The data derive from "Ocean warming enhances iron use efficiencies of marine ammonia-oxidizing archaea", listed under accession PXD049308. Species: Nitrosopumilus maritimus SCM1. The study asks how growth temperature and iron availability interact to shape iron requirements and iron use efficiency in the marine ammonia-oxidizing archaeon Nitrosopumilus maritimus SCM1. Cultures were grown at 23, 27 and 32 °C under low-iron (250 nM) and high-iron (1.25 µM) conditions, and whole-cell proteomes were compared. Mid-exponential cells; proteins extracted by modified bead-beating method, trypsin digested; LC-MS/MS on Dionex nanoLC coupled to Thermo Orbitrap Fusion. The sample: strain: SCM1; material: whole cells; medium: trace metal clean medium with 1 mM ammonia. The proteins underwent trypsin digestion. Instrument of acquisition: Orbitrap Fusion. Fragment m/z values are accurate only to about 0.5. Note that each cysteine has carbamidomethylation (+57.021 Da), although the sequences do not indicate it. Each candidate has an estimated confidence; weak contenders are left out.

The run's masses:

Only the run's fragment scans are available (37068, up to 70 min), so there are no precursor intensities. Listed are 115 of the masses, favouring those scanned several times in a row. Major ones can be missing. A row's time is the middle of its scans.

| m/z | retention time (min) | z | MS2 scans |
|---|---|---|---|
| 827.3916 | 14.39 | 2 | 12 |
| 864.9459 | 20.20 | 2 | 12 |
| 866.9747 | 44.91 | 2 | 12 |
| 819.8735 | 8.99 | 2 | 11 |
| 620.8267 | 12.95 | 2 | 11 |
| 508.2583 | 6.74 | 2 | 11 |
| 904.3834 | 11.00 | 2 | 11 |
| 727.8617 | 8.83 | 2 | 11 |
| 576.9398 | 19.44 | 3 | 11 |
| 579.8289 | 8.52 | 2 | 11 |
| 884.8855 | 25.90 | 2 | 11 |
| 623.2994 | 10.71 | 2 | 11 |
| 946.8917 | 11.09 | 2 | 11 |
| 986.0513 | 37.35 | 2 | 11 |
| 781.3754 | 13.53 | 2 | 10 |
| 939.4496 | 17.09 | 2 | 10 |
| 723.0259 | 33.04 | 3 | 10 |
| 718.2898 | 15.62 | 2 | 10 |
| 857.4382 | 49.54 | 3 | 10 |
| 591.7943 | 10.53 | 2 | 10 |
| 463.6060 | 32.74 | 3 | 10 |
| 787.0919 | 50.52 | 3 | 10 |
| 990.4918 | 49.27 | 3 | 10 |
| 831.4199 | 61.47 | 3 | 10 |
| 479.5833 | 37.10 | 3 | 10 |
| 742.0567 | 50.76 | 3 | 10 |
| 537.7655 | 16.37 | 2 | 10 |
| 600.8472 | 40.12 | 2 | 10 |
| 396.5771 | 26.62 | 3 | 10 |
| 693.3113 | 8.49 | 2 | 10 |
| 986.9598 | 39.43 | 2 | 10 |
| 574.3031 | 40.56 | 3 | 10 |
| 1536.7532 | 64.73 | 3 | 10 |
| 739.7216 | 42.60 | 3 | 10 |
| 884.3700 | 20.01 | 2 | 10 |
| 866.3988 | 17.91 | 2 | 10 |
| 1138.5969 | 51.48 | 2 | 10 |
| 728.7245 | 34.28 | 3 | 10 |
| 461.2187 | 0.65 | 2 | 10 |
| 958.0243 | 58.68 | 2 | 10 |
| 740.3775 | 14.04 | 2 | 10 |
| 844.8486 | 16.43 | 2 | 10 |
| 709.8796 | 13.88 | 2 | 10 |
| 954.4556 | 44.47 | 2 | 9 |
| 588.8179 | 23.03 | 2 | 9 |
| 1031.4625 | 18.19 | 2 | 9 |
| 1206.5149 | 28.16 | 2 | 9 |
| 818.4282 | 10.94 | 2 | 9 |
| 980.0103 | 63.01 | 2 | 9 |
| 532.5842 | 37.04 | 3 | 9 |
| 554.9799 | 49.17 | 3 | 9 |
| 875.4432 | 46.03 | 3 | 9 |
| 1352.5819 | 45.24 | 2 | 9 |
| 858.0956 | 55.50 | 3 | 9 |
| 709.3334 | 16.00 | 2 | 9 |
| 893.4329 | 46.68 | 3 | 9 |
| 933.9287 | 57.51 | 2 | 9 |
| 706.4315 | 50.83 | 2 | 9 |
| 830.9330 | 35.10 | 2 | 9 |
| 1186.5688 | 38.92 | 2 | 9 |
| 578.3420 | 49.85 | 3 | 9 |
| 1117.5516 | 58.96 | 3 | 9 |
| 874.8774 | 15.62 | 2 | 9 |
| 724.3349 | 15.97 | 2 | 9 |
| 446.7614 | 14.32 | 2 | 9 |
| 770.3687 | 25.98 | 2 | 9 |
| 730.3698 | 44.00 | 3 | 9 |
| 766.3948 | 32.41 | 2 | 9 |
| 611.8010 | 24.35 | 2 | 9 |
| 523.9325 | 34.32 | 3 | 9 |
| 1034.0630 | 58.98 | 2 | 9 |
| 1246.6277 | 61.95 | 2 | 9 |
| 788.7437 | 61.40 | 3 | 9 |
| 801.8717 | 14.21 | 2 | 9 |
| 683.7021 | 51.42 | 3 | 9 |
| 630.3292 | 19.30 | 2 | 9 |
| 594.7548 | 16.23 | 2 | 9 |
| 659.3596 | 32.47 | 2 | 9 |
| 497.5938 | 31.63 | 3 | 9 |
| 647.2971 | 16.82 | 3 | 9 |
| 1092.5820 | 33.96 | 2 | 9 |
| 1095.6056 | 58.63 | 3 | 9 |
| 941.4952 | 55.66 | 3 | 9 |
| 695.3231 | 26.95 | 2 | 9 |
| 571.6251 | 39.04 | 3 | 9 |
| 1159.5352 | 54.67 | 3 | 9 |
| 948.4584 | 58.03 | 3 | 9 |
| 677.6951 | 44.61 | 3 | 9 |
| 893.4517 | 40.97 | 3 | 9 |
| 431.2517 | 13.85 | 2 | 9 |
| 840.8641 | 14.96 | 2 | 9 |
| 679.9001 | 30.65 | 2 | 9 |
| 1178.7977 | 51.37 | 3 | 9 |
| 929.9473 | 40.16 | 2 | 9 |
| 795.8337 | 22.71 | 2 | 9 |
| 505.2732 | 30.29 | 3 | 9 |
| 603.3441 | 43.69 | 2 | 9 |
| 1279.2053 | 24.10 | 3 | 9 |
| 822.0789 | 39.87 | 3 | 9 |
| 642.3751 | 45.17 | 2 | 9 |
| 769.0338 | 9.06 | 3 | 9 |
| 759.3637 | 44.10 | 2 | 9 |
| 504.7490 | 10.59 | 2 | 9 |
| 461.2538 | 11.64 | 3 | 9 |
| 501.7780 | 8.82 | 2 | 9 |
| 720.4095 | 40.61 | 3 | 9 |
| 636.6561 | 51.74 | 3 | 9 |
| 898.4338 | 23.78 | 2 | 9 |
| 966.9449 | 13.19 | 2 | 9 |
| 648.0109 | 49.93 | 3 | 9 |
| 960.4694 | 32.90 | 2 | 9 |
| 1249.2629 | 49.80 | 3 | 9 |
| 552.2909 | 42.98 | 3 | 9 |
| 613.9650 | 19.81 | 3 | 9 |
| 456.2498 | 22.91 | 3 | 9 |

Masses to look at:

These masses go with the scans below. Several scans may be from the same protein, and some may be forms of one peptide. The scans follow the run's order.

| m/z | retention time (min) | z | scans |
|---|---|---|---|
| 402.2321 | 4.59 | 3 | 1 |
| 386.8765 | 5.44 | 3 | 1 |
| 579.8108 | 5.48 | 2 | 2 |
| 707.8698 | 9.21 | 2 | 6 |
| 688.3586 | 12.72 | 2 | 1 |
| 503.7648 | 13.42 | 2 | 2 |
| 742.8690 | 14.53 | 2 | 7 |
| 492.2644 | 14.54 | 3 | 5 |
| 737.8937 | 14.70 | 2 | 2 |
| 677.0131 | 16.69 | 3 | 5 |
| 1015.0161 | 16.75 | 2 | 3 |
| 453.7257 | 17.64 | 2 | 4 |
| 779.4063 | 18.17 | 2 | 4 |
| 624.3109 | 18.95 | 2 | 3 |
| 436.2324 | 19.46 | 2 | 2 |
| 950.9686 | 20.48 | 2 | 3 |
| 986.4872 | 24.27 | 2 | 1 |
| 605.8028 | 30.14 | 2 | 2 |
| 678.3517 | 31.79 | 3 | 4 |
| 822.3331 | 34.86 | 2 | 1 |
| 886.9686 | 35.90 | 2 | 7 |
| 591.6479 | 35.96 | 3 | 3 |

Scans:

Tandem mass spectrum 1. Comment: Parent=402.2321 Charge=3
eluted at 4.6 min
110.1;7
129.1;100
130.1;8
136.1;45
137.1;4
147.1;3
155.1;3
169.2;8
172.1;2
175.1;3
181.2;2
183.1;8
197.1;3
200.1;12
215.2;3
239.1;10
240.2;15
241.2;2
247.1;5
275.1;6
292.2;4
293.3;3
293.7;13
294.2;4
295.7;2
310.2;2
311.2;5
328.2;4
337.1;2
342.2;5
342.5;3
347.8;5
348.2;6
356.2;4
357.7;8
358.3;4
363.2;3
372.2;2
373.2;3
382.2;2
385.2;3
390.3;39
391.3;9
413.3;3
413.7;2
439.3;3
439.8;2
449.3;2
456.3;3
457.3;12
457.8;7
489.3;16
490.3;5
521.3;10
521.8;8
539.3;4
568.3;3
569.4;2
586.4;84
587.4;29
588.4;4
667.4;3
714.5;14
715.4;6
Assignment: YKAQKPVGTGR, 99%
Assignments: 586.4 y6, 136.1 Y immonium, 390.3 y4, 587.4 y6 13C, 489.3 y5, 714.5 y7, 293.7 y6++, 457.3 y9++, 521.3 y10++, 239.1 y7+++, 391.3 y4 13C, 715.4 y7 13C, 490.3 y5 13C, 292.2 b2, 175.1 y1, 363.2 b3

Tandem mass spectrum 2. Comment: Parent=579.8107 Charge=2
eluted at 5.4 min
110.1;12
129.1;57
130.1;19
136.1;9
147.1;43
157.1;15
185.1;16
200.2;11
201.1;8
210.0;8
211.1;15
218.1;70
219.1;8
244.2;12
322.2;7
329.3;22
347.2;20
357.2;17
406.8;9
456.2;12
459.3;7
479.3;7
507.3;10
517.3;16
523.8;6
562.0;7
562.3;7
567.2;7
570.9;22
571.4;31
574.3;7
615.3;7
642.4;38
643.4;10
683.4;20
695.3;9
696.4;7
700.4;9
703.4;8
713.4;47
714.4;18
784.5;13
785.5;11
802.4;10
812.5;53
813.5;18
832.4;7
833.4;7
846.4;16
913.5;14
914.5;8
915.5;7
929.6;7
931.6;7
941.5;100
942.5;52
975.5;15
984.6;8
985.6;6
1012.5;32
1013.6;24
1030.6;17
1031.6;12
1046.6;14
Assignment: ARVEADAVEAK, 99%
Assignments: 941.5 b9, 218.1 y2, 129.1 y1-H2O, 812.5 b8, 942.5 b9 13C, 713.4 b7, 147.1 y1, 642.4 b6, 1012.5 b10, 1013.6 b10 13C, 570.9 p-H2O++, 329.3 y3-H2O, 347.2 y3, 714.4 b7 13C, 813.5 b8 13C, 357.2 b7++, 517.3 y5, 211.1 b2-NH3, 913.5 y9-H2O or a9, 784.5 a8, 456.2 b4, 200.2 a2 or y2-H2O, 643.4 b6 13C, 695.3 b7-H2O, 406.8 b8++, 984.6 a10, 703.4 y7, 832.4 y8, 615.3 y6-NH3, 931.6 y9

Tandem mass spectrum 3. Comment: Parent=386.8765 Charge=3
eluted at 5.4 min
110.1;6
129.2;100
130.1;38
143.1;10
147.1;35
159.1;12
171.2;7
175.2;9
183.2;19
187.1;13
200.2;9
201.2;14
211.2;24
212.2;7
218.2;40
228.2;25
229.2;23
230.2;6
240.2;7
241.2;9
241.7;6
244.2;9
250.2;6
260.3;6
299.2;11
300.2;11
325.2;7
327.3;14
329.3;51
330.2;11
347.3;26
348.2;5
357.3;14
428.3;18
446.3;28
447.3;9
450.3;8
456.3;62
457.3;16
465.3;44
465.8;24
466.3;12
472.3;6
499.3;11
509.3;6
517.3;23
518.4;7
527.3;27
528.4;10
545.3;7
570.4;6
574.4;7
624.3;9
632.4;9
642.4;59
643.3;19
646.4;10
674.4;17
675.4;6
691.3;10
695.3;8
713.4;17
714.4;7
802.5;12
The same neutral mass as scan 2, in a different charge state and at about the same time. Shared peaks include that scan's b4, b6, b7, b7++, y1, y2, y3 and y5.
Assignment: ARVEADAVEAK, 99%
Assignments: 129.2 y1-H2O, 456.3 b4, 642.4 b6, 329.3 y3-H2O, 218.2 y2, 147.1 y1, 446.3 y4, 527.3 b5, 347.3 y3, 228.2 b2, 211.2 b2-NH3, 517.3 y5, 643.3 b6 13C, 428.3 y4-H2O or a4, 713.4 b7, 457.3 b4 13C, 327.3 b3, 201.2 y2-NH3, 357.3 b7++, 299.2 a3, 528.4 b5 13C, 447.3 y4 13C, 200.2 a2 or y2-H2O, 632.4 y6, 714.4 b7 13C, 518.4 y5 13C, 509.3 b5-H2O, 250.2 y5-H2O++

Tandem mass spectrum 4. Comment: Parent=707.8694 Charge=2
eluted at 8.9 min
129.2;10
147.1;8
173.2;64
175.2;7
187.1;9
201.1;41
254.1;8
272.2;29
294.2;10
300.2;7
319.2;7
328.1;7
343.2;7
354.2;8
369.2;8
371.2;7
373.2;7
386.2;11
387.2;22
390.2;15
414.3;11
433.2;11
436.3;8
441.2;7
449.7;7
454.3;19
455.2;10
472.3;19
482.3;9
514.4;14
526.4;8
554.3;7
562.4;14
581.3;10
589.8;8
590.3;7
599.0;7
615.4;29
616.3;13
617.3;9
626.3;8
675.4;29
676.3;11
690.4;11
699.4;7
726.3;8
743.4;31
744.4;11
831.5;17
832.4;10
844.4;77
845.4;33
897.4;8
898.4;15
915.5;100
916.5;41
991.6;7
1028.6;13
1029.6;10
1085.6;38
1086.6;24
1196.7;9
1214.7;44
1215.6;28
Assignment: TVEGLATQTQNPR, 99%
Assignments: 915.5 y8, 844.4 y7, 173.2 a2, 1214.7 y11, 201.1 b2, 916.5 y8 13C, 1085.6 y10, 845.4 y7 13C, 743.4 y6, 615.4 y5, 272.2 y2, 1215.6 y11 13C, 1086.6 y10 13C, 387.2 b4, 472.3 a5, 898.4 y8-NH3, 514.4 y4, 1028.6 y9, 616.3 y5 13C, 386.2 y3, 744.4 y6 13C, 482.3 b5-H2O, 1196.7 y11-H2O, 369.2 b4-H2O, 726.3 y6-NH3, 554.3 b6-NH3, 175.2 y1, 599.0 y11-H2O++

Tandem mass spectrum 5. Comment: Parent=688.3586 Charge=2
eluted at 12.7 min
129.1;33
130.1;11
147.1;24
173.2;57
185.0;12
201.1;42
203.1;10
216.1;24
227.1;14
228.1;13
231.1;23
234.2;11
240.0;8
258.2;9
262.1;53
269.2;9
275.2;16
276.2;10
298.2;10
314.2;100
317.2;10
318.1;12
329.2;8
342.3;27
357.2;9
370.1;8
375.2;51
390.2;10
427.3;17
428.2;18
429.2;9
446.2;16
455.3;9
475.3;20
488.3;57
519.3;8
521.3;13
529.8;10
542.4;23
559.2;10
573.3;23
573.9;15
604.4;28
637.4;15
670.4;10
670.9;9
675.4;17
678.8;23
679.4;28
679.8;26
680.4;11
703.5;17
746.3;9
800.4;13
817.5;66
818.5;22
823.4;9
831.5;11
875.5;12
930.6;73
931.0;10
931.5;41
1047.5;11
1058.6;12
Assignment: DDSQLNVESLKK, 99%
Assignments: 930.6 y8, 817.5 y7, 129.1 y1-H2O, 679.4 p-H2O++, 604.4 y5, 147.1 y1, 231.1 b2, 818.5 y7 13C, 475.3 y4, 428.2 b4-H2O, 703.5 y6, 446.2 b4, 275.2 y2, 318.1 b3, 1058.6 y9, 203.1 a2, 559.2 b5

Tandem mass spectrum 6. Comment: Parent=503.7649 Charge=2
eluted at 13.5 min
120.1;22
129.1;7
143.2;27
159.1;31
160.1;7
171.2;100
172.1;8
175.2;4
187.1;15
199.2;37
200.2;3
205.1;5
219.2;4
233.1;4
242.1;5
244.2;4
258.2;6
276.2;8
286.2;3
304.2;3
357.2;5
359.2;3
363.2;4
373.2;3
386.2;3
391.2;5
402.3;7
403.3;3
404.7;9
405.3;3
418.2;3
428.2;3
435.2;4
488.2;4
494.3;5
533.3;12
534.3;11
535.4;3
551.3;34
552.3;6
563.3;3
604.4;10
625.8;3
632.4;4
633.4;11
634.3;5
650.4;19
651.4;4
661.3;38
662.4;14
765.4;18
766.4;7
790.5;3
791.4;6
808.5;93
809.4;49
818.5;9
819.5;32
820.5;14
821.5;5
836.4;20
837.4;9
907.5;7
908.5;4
Assignment: VVFGVNDEK, 99%
Assignments: 171.2 a2, 808.5 y7, 809.4 y7 13C, 661.3 y6, 199.2 b2, 120.1 F immonium, 662.4 y6 13C, 604.4 y5, 404.7 y7++, 276.2 y2, 907.5 y8, 129.1 y1-H2O, 258.2 y2-H2O, 791.4 y7-NH3, 391.2 y3, 488.2 y4-NH3, 908.5 y8 13C, 373.2 y3-H2O, 790.5 y7-H2O

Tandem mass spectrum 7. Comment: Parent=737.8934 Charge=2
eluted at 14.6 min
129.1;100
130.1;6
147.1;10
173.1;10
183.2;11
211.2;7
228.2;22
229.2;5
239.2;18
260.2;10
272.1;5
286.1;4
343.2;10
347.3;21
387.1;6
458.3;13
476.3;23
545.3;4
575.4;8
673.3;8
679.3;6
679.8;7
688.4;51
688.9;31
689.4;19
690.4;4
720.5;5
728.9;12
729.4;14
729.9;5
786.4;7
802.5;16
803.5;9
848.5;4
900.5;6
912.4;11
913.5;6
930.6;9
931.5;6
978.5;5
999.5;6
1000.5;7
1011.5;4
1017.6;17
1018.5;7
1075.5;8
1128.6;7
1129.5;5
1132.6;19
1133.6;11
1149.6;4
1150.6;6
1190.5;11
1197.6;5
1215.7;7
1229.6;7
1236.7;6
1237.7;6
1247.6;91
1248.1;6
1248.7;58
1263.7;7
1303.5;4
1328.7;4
Assignment: VKDDSQLNVESLK, 99%
Assignments: 129.1 y1-H2O, 1247.6 y11, 688.4 y12++, 476.3 y4, 228.2 b2, 347.3 y3, 689.4 y6, 1132.6 y10, 1017.6 y9, 802.5 y7, 458.3 b4, 728.9 p-H2O++, 912.4 y8-H2O, 1133.6 y10 13C, 343.2 b3, 260.2 y2, 147.1 y1, 803.5 y7 13C, 930.6 y8, 673.3 b6, 575.4 y5, 1000.5 y9-NH3, 1215.7 b11, 1229.6 y11-H2O, 1018.5 y9 13C, 1128.6 b10, 786.4 b7, 211.2 b2-NH3, 900.5 b8, 931.5 y8 13C, 1129.5 b10 13C, 1197.6 b11-H2O, 690.4 y6 13C, 1328.7 b12, 545.3 b5

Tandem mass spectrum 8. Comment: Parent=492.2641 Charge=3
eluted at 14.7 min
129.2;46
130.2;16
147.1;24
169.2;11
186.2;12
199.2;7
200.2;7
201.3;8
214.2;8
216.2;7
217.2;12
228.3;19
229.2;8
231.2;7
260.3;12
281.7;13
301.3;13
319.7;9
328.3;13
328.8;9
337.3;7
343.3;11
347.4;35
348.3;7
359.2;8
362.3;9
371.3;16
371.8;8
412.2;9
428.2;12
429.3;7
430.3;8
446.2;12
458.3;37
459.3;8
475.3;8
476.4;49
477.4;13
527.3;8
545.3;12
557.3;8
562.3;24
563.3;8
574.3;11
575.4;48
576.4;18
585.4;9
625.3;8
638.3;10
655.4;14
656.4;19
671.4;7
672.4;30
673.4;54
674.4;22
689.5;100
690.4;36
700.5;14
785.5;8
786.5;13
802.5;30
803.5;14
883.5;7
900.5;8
Same neutral mass as scan 7, in a different charge state and at about the same time. Recurring here: that scan's b8, y1, y2, y3, y4, y5, y6 and y7.
Assignment: VKDDSQLNVESLK, 99%
Assignments: 689.5 y6, 673.4 b6, 476.4 y4, 575.4 y5, 129.2 y1-H2O, 458.3 b4, 690.4 y6 13C, 347.4 y3, 802.5 y7, 672.4 y6-NH3, 147.1 y1, 674.4 b6 13C, 228.3 b2, 576.4 y5 13C, 803.5 y7 13C, 655.4 b6-H2O, 786.5 b7, 328.3 b6-H2O++, 477.4 y4 13C, 545.3 b5, 260.3 y2, 343.3 b3, 527.3 b5-H2O, 785.5 y7-NH3, 900.5 b8, 430.3 a4, 883.5 b8-NH3, 337.3 b6++, 671.4 y6-H2O

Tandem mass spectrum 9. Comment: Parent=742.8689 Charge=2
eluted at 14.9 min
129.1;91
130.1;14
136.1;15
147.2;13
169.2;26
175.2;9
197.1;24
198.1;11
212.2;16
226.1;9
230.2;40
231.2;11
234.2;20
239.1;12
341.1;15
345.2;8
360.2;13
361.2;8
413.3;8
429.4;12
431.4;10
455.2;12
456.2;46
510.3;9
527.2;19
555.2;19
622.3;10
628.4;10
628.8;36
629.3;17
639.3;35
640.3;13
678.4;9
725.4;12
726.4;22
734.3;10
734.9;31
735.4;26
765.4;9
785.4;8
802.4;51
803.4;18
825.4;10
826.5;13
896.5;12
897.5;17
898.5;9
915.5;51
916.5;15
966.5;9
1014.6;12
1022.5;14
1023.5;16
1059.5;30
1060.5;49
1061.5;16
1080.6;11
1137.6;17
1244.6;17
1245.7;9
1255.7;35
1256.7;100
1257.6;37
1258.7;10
Assignment: TKPVYAFEEADSK, 90%
Assignments: 129.1 y1-H2O, 230.2 b2, 1255.7 y11, 1059.5 y9, 234.2 y2, 212.2 b2-H2O, 136.1 Y immonium, 147.2 y1, 896.5 y8, 628.4 y11++, 825.4 y7, 678.4 y6, 413.3 y7++

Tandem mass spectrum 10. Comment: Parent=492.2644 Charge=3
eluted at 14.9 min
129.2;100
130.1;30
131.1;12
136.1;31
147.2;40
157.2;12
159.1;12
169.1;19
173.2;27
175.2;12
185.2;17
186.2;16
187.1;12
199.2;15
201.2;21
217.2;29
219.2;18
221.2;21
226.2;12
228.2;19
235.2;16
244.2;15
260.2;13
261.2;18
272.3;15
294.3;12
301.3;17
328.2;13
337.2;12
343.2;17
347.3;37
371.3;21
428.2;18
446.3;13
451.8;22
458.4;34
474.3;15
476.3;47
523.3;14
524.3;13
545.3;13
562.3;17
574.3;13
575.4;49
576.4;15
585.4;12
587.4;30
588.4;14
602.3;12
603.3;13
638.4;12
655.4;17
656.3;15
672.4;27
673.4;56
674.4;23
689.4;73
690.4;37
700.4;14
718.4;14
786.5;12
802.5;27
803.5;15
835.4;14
The same neutral mass as scan 7, in a different charge state and at about the same time. The peaks in common include scan 7's b7, y1, y2, y3, y4, y5, y6 and y7.
Assignment: VKDDSQLNVESLK, 99%
Assignments: 129.2 y1-H2O, 689.4 y6, 673.4 b6, 575.4 y5, 476.3 y4, 147.2 y1, 690.4 y6 13C, 347.3 y3, 458.4 b4, 802.5 y7, 674.4 b6 13C, 228.2 b2, 655.4 b6-H2O, 343.2 b3, 803.5 y7 13C, 576.4 y5 13C, 260.2 y2, 545.3 b5, 786.5 b7, 337.2 b6++

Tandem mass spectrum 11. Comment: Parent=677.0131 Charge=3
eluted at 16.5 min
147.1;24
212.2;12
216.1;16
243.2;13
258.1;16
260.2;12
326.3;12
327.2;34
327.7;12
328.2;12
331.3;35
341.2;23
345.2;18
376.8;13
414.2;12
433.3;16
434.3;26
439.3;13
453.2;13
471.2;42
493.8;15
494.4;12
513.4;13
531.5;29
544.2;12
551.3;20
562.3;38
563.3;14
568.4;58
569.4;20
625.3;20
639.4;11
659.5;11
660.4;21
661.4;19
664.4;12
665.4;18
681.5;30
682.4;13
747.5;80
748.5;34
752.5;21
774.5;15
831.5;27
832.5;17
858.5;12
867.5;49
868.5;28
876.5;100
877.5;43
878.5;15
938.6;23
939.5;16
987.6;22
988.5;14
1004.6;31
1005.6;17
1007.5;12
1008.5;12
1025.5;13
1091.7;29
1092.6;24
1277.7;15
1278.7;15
Assignment: KNPNNIADASQESESIAIK, 99%
Assignments: 876.5 y8, 747.5 y7, 568.4 b5, 867.5 b8, 877.5 y8 13C, 331.3 y3, 748.5 y7 13C, 1004.6 y9, 681.5 b6, 1091.7 y10, 531.5 y5, 868.5 b8 13C, 434.3 b8++, 1092.6 y10 13C, 147.1 y1, 938.6 b9, 341.2 b6++, 987.6 y9-NH3, 752.5 b7, 660.4 y6, 551.3 b5-NH3, 569.4 b5 13C, 1005.6 y9 13C, 939.5 b9 13C, 493.8 y9-H2O++, 1277.7 y12, 1278.7 y12 13C, 988.5 y9-NH3 13C, 682.4 b6 13C, 1025.5 b10, 376.8 b7++, 243.2 b2, 513.4 b10++ or y5-H2O, 664.4 b6-NH3, 858.5 y8-H2O, 260.2 y2, 1007.5 b10-H2O, 639.4 y12++

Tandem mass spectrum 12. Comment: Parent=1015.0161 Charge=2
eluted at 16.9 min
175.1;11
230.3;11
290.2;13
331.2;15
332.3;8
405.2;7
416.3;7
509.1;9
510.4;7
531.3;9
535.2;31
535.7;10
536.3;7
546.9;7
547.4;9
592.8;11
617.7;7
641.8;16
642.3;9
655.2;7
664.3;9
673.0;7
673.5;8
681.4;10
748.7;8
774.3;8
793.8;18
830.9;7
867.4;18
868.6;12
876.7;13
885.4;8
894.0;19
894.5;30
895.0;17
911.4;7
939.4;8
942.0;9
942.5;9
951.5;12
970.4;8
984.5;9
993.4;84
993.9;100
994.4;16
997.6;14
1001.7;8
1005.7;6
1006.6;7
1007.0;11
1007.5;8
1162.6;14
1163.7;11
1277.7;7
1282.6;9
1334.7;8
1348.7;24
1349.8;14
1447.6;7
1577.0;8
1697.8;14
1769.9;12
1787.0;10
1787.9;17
Same neutral mass as scan 11, in a different charge state and at about the same time. Shared peaks include that scan's b6, b8, y3, y5 and y12.
Assignment: KNPNNIADASQESESIAIK, 99%
Assignments: 1348.7 y13, 894.0 y17++, 867.4 b8, 641.8 b12++, 331.2 y3, 1162.6 y11, 1349.8 y13 13C, 876.7 y8 or b17-H2O++, 868.6 b8 13C, 1769.9 b17, 951.5 y18++, 1163.7 y11 13C, 1007.0 p-NH3++, 1787.0 y17, 681.4 b6, 1282.6 b12, 942.0 b18++ or y18-H2O++, 664.3 b6-NH3, 531.3 y5, 1007.5 b10-H2O, 1277.7 y12

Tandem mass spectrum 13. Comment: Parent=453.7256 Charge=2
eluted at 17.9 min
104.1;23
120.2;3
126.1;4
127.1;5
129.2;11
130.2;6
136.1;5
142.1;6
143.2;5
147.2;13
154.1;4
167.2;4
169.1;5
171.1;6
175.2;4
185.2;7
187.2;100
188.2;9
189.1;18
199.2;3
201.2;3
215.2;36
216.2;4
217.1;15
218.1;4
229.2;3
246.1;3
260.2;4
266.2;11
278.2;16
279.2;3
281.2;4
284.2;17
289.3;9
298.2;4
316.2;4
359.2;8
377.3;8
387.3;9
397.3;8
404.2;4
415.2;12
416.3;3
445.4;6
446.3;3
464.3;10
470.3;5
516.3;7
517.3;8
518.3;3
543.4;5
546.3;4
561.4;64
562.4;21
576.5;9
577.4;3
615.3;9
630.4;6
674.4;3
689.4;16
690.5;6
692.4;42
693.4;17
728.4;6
Assignment: DVMPSVMK, 99%
Assignments: 187.2 a2, 561.4 y5, 692.4 y6, 215.2 b2, 104.1 M immonium, 562.4 y5 13C, 693.4 y6 13C, 278.2 y2, 147.2 y1, 415.2 a4, 129.2 y1-H2O, 464.3 y4, 387.3 y7-H2O++, 359.2 y3-H2O, 377.3 y3, 543.4 y5-H2O, 260.2 y2-H2O, 674.4 y6-H2O

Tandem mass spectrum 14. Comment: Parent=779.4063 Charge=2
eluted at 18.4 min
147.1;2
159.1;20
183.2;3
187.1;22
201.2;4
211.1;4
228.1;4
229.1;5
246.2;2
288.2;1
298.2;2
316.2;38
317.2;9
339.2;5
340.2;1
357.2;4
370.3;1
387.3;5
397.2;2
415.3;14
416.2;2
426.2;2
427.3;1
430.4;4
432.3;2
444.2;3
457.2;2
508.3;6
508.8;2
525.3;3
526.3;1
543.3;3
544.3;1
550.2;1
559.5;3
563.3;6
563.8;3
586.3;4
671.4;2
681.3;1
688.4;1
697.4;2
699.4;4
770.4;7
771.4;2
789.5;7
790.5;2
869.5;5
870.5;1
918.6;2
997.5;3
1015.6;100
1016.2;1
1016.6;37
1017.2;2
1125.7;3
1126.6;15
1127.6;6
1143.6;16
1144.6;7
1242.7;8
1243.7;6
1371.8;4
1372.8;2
Assignment: SVEVQPETEEIAVK, 99%
Assignments: 1015.6 y9, 316.2 b3, 187.1 b2, 159.1 a2, 1143.6 y10, 1126.6 y10-NH3, 415.3 b4, 1242.7 y11, 1144.6 y10 13C, 789.5 y7, 508.3 y9++, 563.3 y10-H2O++, 1127.6 y10-NH3 13C, 1243.7 y11 13C, 387.3 a4, 1371.8 y12, 430.4 y4, 228.1 y2-H2O, 543.3 b5, 559.5 y5, 1125.7 y10-H2O, 997.5 y9-H2O, 525.3 b5-H2O, 298.2 b3-H2O, 147.1 y1, 416.2 b4 13C, 397.2 b4-H2O, 918.6 y8, 246.2 y2, 671.4 y6-NH3, 790.5 y7 13C, 1372.8 y12 13C, 544.3 b5 13C, 288.2 a3, 688.4 y6, 870.5 b8

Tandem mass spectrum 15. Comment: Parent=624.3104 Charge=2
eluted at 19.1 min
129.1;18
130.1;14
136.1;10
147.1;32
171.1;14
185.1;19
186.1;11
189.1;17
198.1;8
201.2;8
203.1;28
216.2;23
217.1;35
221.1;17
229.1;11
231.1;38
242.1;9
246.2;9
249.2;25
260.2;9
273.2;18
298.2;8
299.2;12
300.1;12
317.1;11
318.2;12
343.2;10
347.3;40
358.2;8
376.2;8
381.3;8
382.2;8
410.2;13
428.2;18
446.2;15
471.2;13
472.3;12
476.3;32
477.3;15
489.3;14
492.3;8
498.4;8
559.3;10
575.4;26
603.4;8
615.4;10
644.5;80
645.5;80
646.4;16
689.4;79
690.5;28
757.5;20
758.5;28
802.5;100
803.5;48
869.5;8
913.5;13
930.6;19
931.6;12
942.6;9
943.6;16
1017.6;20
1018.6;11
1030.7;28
Compared with scan 5, the neutral mass is about 128.10 Da lighter. Shared peaks include that scan's b2, b3, b4, b5 and y1. Shifted by that mass: that scan's y4 to 347.3 (y3 here), y5 to 476.3 (y4 here), y6 to 575.4 (y5 here), y7 to 689.4 (y6 here), y8 to 802.5 (y7 here).
Assignment: DDSQLNVESLK, 99%
Assignments: 802.5 y7, 689.4 y6, 803.5 y7 13C, 347.3 y3, 231.1 b2, 476.3 y4, 147.1 y1, 203.1 a2, 690.5 y6 13C, 575.4 y5, 1017.6 y9, 930.6 y8, 129.1 y1-H2O, 428.2 b4-H2O, 446.2 b4, 913.5 y8-NH3, 931.6 y8 13C, 318.2 b3, 1018.6 y9 13C, 615.4 p-H2O++, 559.3 b5, 260.2 y2

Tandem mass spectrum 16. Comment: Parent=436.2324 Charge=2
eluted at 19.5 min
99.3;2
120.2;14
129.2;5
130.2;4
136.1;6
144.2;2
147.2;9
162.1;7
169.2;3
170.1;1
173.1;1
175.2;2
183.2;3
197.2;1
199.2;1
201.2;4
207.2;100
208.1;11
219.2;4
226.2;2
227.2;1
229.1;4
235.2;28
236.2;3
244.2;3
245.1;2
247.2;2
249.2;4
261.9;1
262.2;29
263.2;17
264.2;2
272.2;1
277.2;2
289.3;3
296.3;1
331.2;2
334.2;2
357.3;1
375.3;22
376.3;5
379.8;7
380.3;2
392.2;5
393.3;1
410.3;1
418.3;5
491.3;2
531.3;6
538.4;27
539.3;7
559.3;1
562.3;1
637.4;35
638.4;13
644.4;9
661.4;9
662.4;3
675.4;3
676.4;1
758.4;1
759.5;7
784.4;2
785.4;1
Assignment: SFVYLDK, 99%
Assignments: 207.2 a2, 637.4 y5, 262.2 y2, 235.2 b2, 538.4 y4, 375.3 y3, 120.2 F immonium, 638.4 y5 13C, 147.2 y1, 539.3 y4 13C, 136.1 Y immonium, 129.2 y1-H2O, 376.3 y3 13C, 244.2 y2-H2O

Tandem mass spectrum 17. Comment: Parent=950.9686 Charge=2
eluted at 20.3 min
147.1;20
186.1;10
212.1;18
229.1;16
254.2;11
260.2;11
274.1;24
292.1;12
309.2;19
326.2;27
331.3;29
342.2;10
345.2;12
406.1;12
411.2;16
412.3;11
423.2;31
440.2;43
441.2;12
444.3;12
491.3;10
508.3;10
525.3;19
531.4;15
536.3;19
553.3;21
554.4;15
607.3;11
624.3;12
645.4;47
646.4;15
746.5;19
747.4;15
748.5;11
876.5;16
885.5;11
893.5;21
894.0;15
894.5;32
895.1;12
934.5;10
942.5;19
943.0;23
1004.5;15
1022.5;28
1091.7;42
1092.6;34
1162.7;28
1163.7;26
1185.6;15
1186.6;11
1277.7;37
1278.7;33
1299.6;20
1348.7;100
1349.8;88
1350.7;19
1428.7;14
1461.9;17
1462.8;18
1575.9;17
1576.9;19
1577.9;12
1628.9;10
Relative to scan 11, the neutral mass is about 128.09 Da lighter. The peaks in common include that scan's y2, y3, y5, y7, y8, y9, y10 and y12. Shifted by that mass: scan 11's b5 to 440.2 (b4 here), b6 to 553.3 (b5 here), b7 to 624.3 (b6 here).
Assignment: NPNNIADASQESESIAIK, 99%
Assignments: 1348.7 y13, 1349.8 y13 13C, 440.2 b4, 1091.7 y10, 1277.7 y12, 1092.6 y10 13C, 1278.7 y12 13C, 423.2 b4-NH3, 331.3 y3, 1162.7 y11, 326.2 b3, 1163.7 y11 13C, 553.3 b5, 147.1 y1, 525.3 a5, 1576.9 y15 13C, 536.3 b5-NH3, 309.2 b3-NH3, 1462.8 y14 13C, 212.1 b2, 1575.9 y15, 1461.9 y14, 876.5 y8, 894.0 y17++, 1004.5 y9, 747.4 y7, 531.4 y5, 624.3 b6, 444.3 y4, 441.2 b4 13C, 607.3 b6-NH3, 260.2 y2

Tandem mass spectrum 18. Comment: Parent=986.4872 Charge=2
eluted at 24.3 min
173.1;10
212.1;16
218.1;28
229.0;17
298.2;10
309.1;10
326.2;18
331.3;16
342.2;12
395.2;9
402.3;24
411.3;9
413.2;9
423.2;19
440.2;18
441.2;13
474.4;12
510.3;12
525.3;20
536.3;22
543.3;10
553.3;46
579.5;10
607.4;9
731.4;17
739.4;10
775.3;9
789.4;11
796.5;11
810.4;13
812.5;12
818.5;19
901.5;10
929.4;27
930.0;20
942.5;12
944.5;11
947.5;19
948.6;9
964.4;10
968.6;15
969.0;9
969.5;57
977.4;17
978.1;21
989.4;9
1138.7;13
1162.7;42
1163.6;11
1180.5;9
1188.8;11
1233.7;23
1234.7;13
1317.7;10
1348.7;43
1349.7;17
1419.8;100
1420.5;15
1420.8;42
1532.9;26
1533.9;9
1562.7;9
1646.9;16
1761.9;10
Relative to scan 17, the neutral mass is about 71.04 Da heavier. The peaks in common include scan 17's b2, b3, b4 and b5. Moved by the same mass: that scan's y1 to 218.1 (y2 here), y2 to 331.3 (y3 here), y3 to 402.3 (y4 here), y7 to 818.5 (y8 here), y8 to 947.5 (y9 here).
Assignment: NPNNIADASQESESIAIKA, 99%
Assignments: 1419.8 y14, 553.3 b5, 1348.7 y13, 1162.7 y11, 218.1 y2, 1532.9 y15, 402.3 y4, 1233.7 y12, 536.3 b5-NH3, 525.3 a5, 818.5 y8, 947.5 y9, 423.2 b4-NH3, 326.2 b3, 440.2 b4, 977.4 p-H2O++, 731.4 y7, 1349.7 y13 13C, 1646.9 y16, 212.1 b2, 331.3 y3, 810.4 b8, 1234.7 y12 13C, 474.4 y9++, 1163.6 y11 13C, 739.4 b7, 298.2 a3, 309.1 b3-NH3, 948.6 y9 13C, 1533.9 y15 13C, 607.4 b6-NH3

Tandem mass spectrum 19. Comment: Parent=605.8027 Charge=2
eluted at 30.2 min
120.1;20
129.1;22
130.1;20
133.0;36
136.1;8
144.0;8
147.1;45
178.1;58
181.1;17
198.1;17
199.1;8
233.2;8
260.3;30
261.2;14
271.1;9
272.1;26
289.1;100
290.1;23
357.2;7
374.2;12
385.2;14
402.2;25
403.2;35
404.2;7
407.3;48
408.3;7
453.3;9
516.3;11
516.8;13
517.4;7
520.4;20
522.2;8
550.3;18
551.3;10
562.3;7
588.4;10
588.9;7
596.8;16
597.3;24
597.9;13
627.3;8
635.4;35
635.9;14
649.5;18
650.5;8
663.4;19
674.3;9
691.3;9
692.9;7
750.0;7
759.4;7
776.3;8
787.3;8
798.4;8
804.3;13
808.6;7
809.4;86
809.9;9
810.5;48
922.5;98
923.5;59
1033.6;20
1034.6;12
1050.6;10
Assignment: CQICEIFIK, 99%
Assignments: 289.1 b2, 922.5 y7, 809.4 y6, 923.5 y7 13C, 407.3 y3, 147.1 y1, 133.0 a1, 260.3 y2, 272.1 b2-NH3, 402.2 b3, 129.1 y1-H2O, 520.4 y4, 1033.6 y8-NH3, 120.1 F immonium, 649.5 y5, 596.8 p-H2O++, 385.2 b3-NH3, 804.3 b6, 1034.6 y8-NH3 13C, 374.2 a3, 1050.6 y8, 691.3 b5, 271.1 b2-H2O, 674.3 b5-NH3, 650.5 y5 13C, 776.3 a6, 787.3 b6-NH3, 408.3 y3 13C, 562.3 b4

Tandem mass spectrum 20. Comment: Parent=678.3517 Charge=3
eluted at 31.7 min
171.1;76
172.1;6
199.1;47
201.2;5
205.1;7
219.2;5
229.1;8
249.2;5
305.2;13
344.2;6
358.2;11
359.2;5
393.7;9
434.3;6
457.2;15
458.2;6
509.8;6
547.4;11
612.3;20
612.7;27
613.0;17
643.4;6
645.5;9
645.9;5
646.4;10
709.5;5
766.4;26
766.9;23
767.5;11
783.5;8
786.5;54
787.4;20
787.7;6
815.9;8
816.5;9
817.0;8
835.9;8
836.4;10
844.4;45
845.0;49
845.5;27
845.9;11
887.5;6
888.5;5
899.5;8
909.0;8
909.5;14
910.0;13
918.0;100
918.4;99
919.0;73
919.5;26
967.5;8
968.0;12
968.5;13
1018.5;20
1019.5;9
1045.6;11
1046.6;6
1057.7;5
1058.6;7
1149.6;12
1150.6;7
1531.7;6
Assignment: VVFGVNDEKFDHVLESAK, 99%
Assignments: 918.0 y16++, 171.1 a2, 199.1 b2, 844.4 y15++, 612.7 y16+++, 766.4 y13++ or y7-NH3, 305.2 y3, 547.4 y5, 1045.6 y9, 646.4 y6, 645.5 y17+++, 815.9 y14++, 783.5 y7, 899.5 b16-H2O++, 967.5 y17++, 1046.6 y9 13C, 1531.7 y13, 434.3 y4, 201.2 y2-NH3, 709.5 y12++

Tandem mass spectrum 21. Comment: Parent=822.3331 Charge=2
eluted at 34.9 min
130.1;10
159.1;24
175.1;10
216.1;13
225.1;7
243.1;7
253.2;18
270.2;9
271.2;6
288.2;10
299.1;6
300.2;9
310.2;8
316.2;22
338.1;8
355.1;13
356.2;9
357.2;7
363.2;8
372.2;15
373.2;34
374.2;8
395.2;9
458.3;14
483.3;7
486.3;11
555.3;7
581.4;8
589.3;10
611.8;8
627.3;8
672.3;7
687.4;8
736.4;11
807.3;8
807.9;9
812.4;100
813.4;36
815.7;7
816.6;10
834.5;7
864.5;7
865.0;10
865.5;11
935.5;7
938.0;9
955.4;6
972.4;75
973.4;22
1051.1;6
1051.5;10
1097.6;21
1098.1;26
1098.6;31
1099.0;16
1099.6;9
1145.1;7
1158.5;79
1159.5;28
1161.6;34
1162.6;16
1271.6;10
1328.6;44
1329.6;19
Assignment: WEGLWCPCCGYR, 99%
Assignments: 812.4 y6, 1158.5 y8, 972.4 y7, 1328.6 y10, 373.2 b3, 1159.5 y8 13C, 316.2 b2, 973.4 y7 13C, 1329.6 y10 13C, 458.3 a4, 355.1 b3-H2O, 486.3 b4, 288.2 a2, 175.1 y1, 1271.6 y9, 395.2 y3, 338.1 y2, 374.2 b3 13C, 555.3 y4, 672.3 b5, 299.1 b2-NH3, 955.4 y7-NH3

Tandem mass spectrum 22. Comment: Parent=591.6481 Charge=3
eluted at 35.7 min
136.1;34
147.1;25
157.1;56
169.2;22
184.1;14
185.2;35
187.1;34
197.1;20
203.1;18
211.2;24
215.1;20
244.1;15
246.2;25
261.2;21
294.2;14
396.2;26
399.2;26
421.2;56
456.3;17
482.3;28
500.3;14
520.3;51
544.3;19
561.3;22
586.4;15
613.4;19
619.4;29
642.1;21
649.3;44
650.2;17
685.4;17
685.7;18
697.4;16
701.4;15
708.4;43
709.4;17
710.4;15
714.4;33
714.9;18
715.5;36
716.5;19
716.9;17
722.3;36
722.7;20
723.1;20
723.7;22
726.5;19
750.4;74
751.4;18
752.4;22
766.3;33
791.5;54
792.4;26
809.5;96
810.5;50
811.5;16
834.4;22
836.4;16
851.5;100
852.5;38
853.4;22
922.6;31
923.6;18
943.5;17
Assignment: LPVPPGFTITTEVCNK, 99%
Assignments: 851.5 y7, 809.5 b8, 750.4 y6, 421.2 y3, 520.3 y4, 810.5 b8 13C, 649.3 y5, 708.4 b7, 852.5 y7 13C, 922.6 b9, 147.1 y1, 211.2 b2, 834.4 y7-NH3, 561.3 b6, 261.2 y2, 751.4 y6 13C, 923.6 b9 13C, 650.2 y5 13C, 709.4 b7 13C, 244.1 y2-NH3

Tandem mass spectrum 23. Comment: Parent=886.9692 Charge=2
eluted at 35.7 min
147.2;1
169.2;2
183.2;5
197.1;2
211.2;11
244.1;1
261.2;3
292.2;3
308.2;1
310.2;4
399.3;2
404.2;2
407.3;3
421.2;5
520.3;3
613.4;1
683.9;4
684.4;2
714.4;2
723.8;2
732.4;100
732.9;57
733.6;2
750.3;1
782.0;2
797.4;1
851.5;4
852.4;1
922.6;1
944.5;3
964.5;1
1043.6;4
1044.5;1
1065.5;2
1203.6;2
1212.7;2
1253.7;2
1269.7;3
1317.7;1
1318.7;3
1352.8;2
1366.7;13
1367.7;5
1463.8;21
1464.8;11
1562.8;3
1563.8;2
The same neutral mass as scan 22, at another charge and at about the same time. Recurring here: scan 22's b2, b9, y1, y2, y3, y4, y6 and y7.
Assignment: LPVPPGFTITTEVCNK, 99%
Assignments: 732.4 y13++, 1463.8 y13, 1366.7 y12, 1464.8 y13 13C, 211.2 b2, 1367.7 y12 13C, 183.2 a2, 421.2 y3, 310.2 b3, 851.5 y7, 683.9 y12++, 1562.8 y14, 261.2 y2, 520.3 y4, 407.3 b4, 292.2 b3-H2O, 1269.7 y11, 1065.5 y9, 1253.7 b12, 1352.8 b13, 1563.8 y14 13C, 147.2 y1, 750.3 y6, 922.6 b9, 852.4 y7 13C

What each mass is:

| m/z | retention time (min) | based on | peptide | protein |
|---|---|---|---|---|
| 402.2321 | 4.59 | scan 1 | YKAQKPVGTGR | Uncharacterized protein (A9A617) |
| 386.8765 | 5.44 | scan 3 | ARVEADAVEAK | Uncharacterized protein (A9A617) |
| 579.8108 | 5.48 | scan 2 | ARVEADAVEAK | Uncharacterized protein (A9A617) |
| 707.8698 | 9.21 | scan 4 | TVEGLATQTQNPR | pyruvate, phosphate dikinase (A9A2D6) |
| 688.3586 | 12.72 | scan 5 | DDSQLNVESLKK | pyruvate, phosphate dikinase (A9A2D6) |
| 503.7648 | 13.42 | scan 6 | VVFGVNDEK | pyruvate, phosphate dikinase (A9A2D6) |
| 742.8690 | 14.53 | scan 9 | TKPVYAFEEADSK | pyruvate, phosphate dikinase (A9A2D6) |
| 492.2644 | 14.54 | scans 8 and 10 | VKDDSQLNVESLK | pyruvate, phosphate dikinase (A9A2D6) |
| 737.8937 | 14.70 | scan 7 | VKDDSQLNVESLK | pyruvate, phosphate dikinase (A9A2D6) |
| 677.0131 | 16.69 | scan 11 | KNPNNIADASQESESIAIK | Uncharacterized protein (A9A617) |
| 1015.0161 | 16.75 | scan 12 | KNPNNIADASQESESIAIK | Uncharacterized protein (A9A617) |
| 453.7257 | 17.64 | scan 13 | DVMPSVMK | pyruvate, phosphate dikinase (A9A2D6) |
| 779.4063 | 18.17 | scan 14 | SVEVQPETEEIAVK | Uncharacterized protein (A9A617) |
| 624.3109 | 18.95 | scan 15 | DDSQLNVESLK | pyruvate, phosphate dikinase (A9A2D6) |
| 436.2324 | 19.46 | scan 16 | SFVYLDK | Uncharacterized protein (A9A617) |
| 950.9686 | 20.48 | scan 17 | NPNNIADASQESESIAIK | Uncharacterized protein (A9A617) |
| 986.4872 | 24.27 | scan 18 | NPNNIADASQESESIAIKA | Uncharacterized protein (A9A617) |
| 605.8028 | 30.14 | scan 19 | CQICEIFIK | Uncharacterized protein (A9A617) |
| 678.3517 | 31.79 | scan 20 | VVFGVNDEKFDHVLESAK | pyruvate, phosphate dikinase (A9A2D6) |
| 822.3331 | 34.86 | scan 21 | WEGLWCPCCGYR | Uncharacterized protein (A9A617) |
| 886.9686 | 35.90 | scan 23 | LPVPPGFTITTEVCNK | pyruvate, phosphate dikinase (A9A2D6) |
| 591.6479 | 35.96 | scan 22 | LPVPPGFTITTEVCNK | pyruvate, phosphate dikinase (A9A2D6) |

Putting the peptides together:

- Scans 1, 2, 3, 11, 12, 14, 16, 17, 18, 19 and 21: 9 peptides of Uncharacterized protein (Nmar_1599, A9A617). These scans cover residues 10-20, 28-48, 64-88, 116-122 and 129-148 of its 148 residues.
- Scans 4, 5, 6, 7, 8, 9, 10, 13, 15, 20, 22 and 23: 9 peptides of pyruvate, phosphate dikinase (Nmar_0951, A9A2D6). These scans cover residues 4-16, 36-51, 62-69, 117-129, 145-162 and 167-180 of its 887 residues.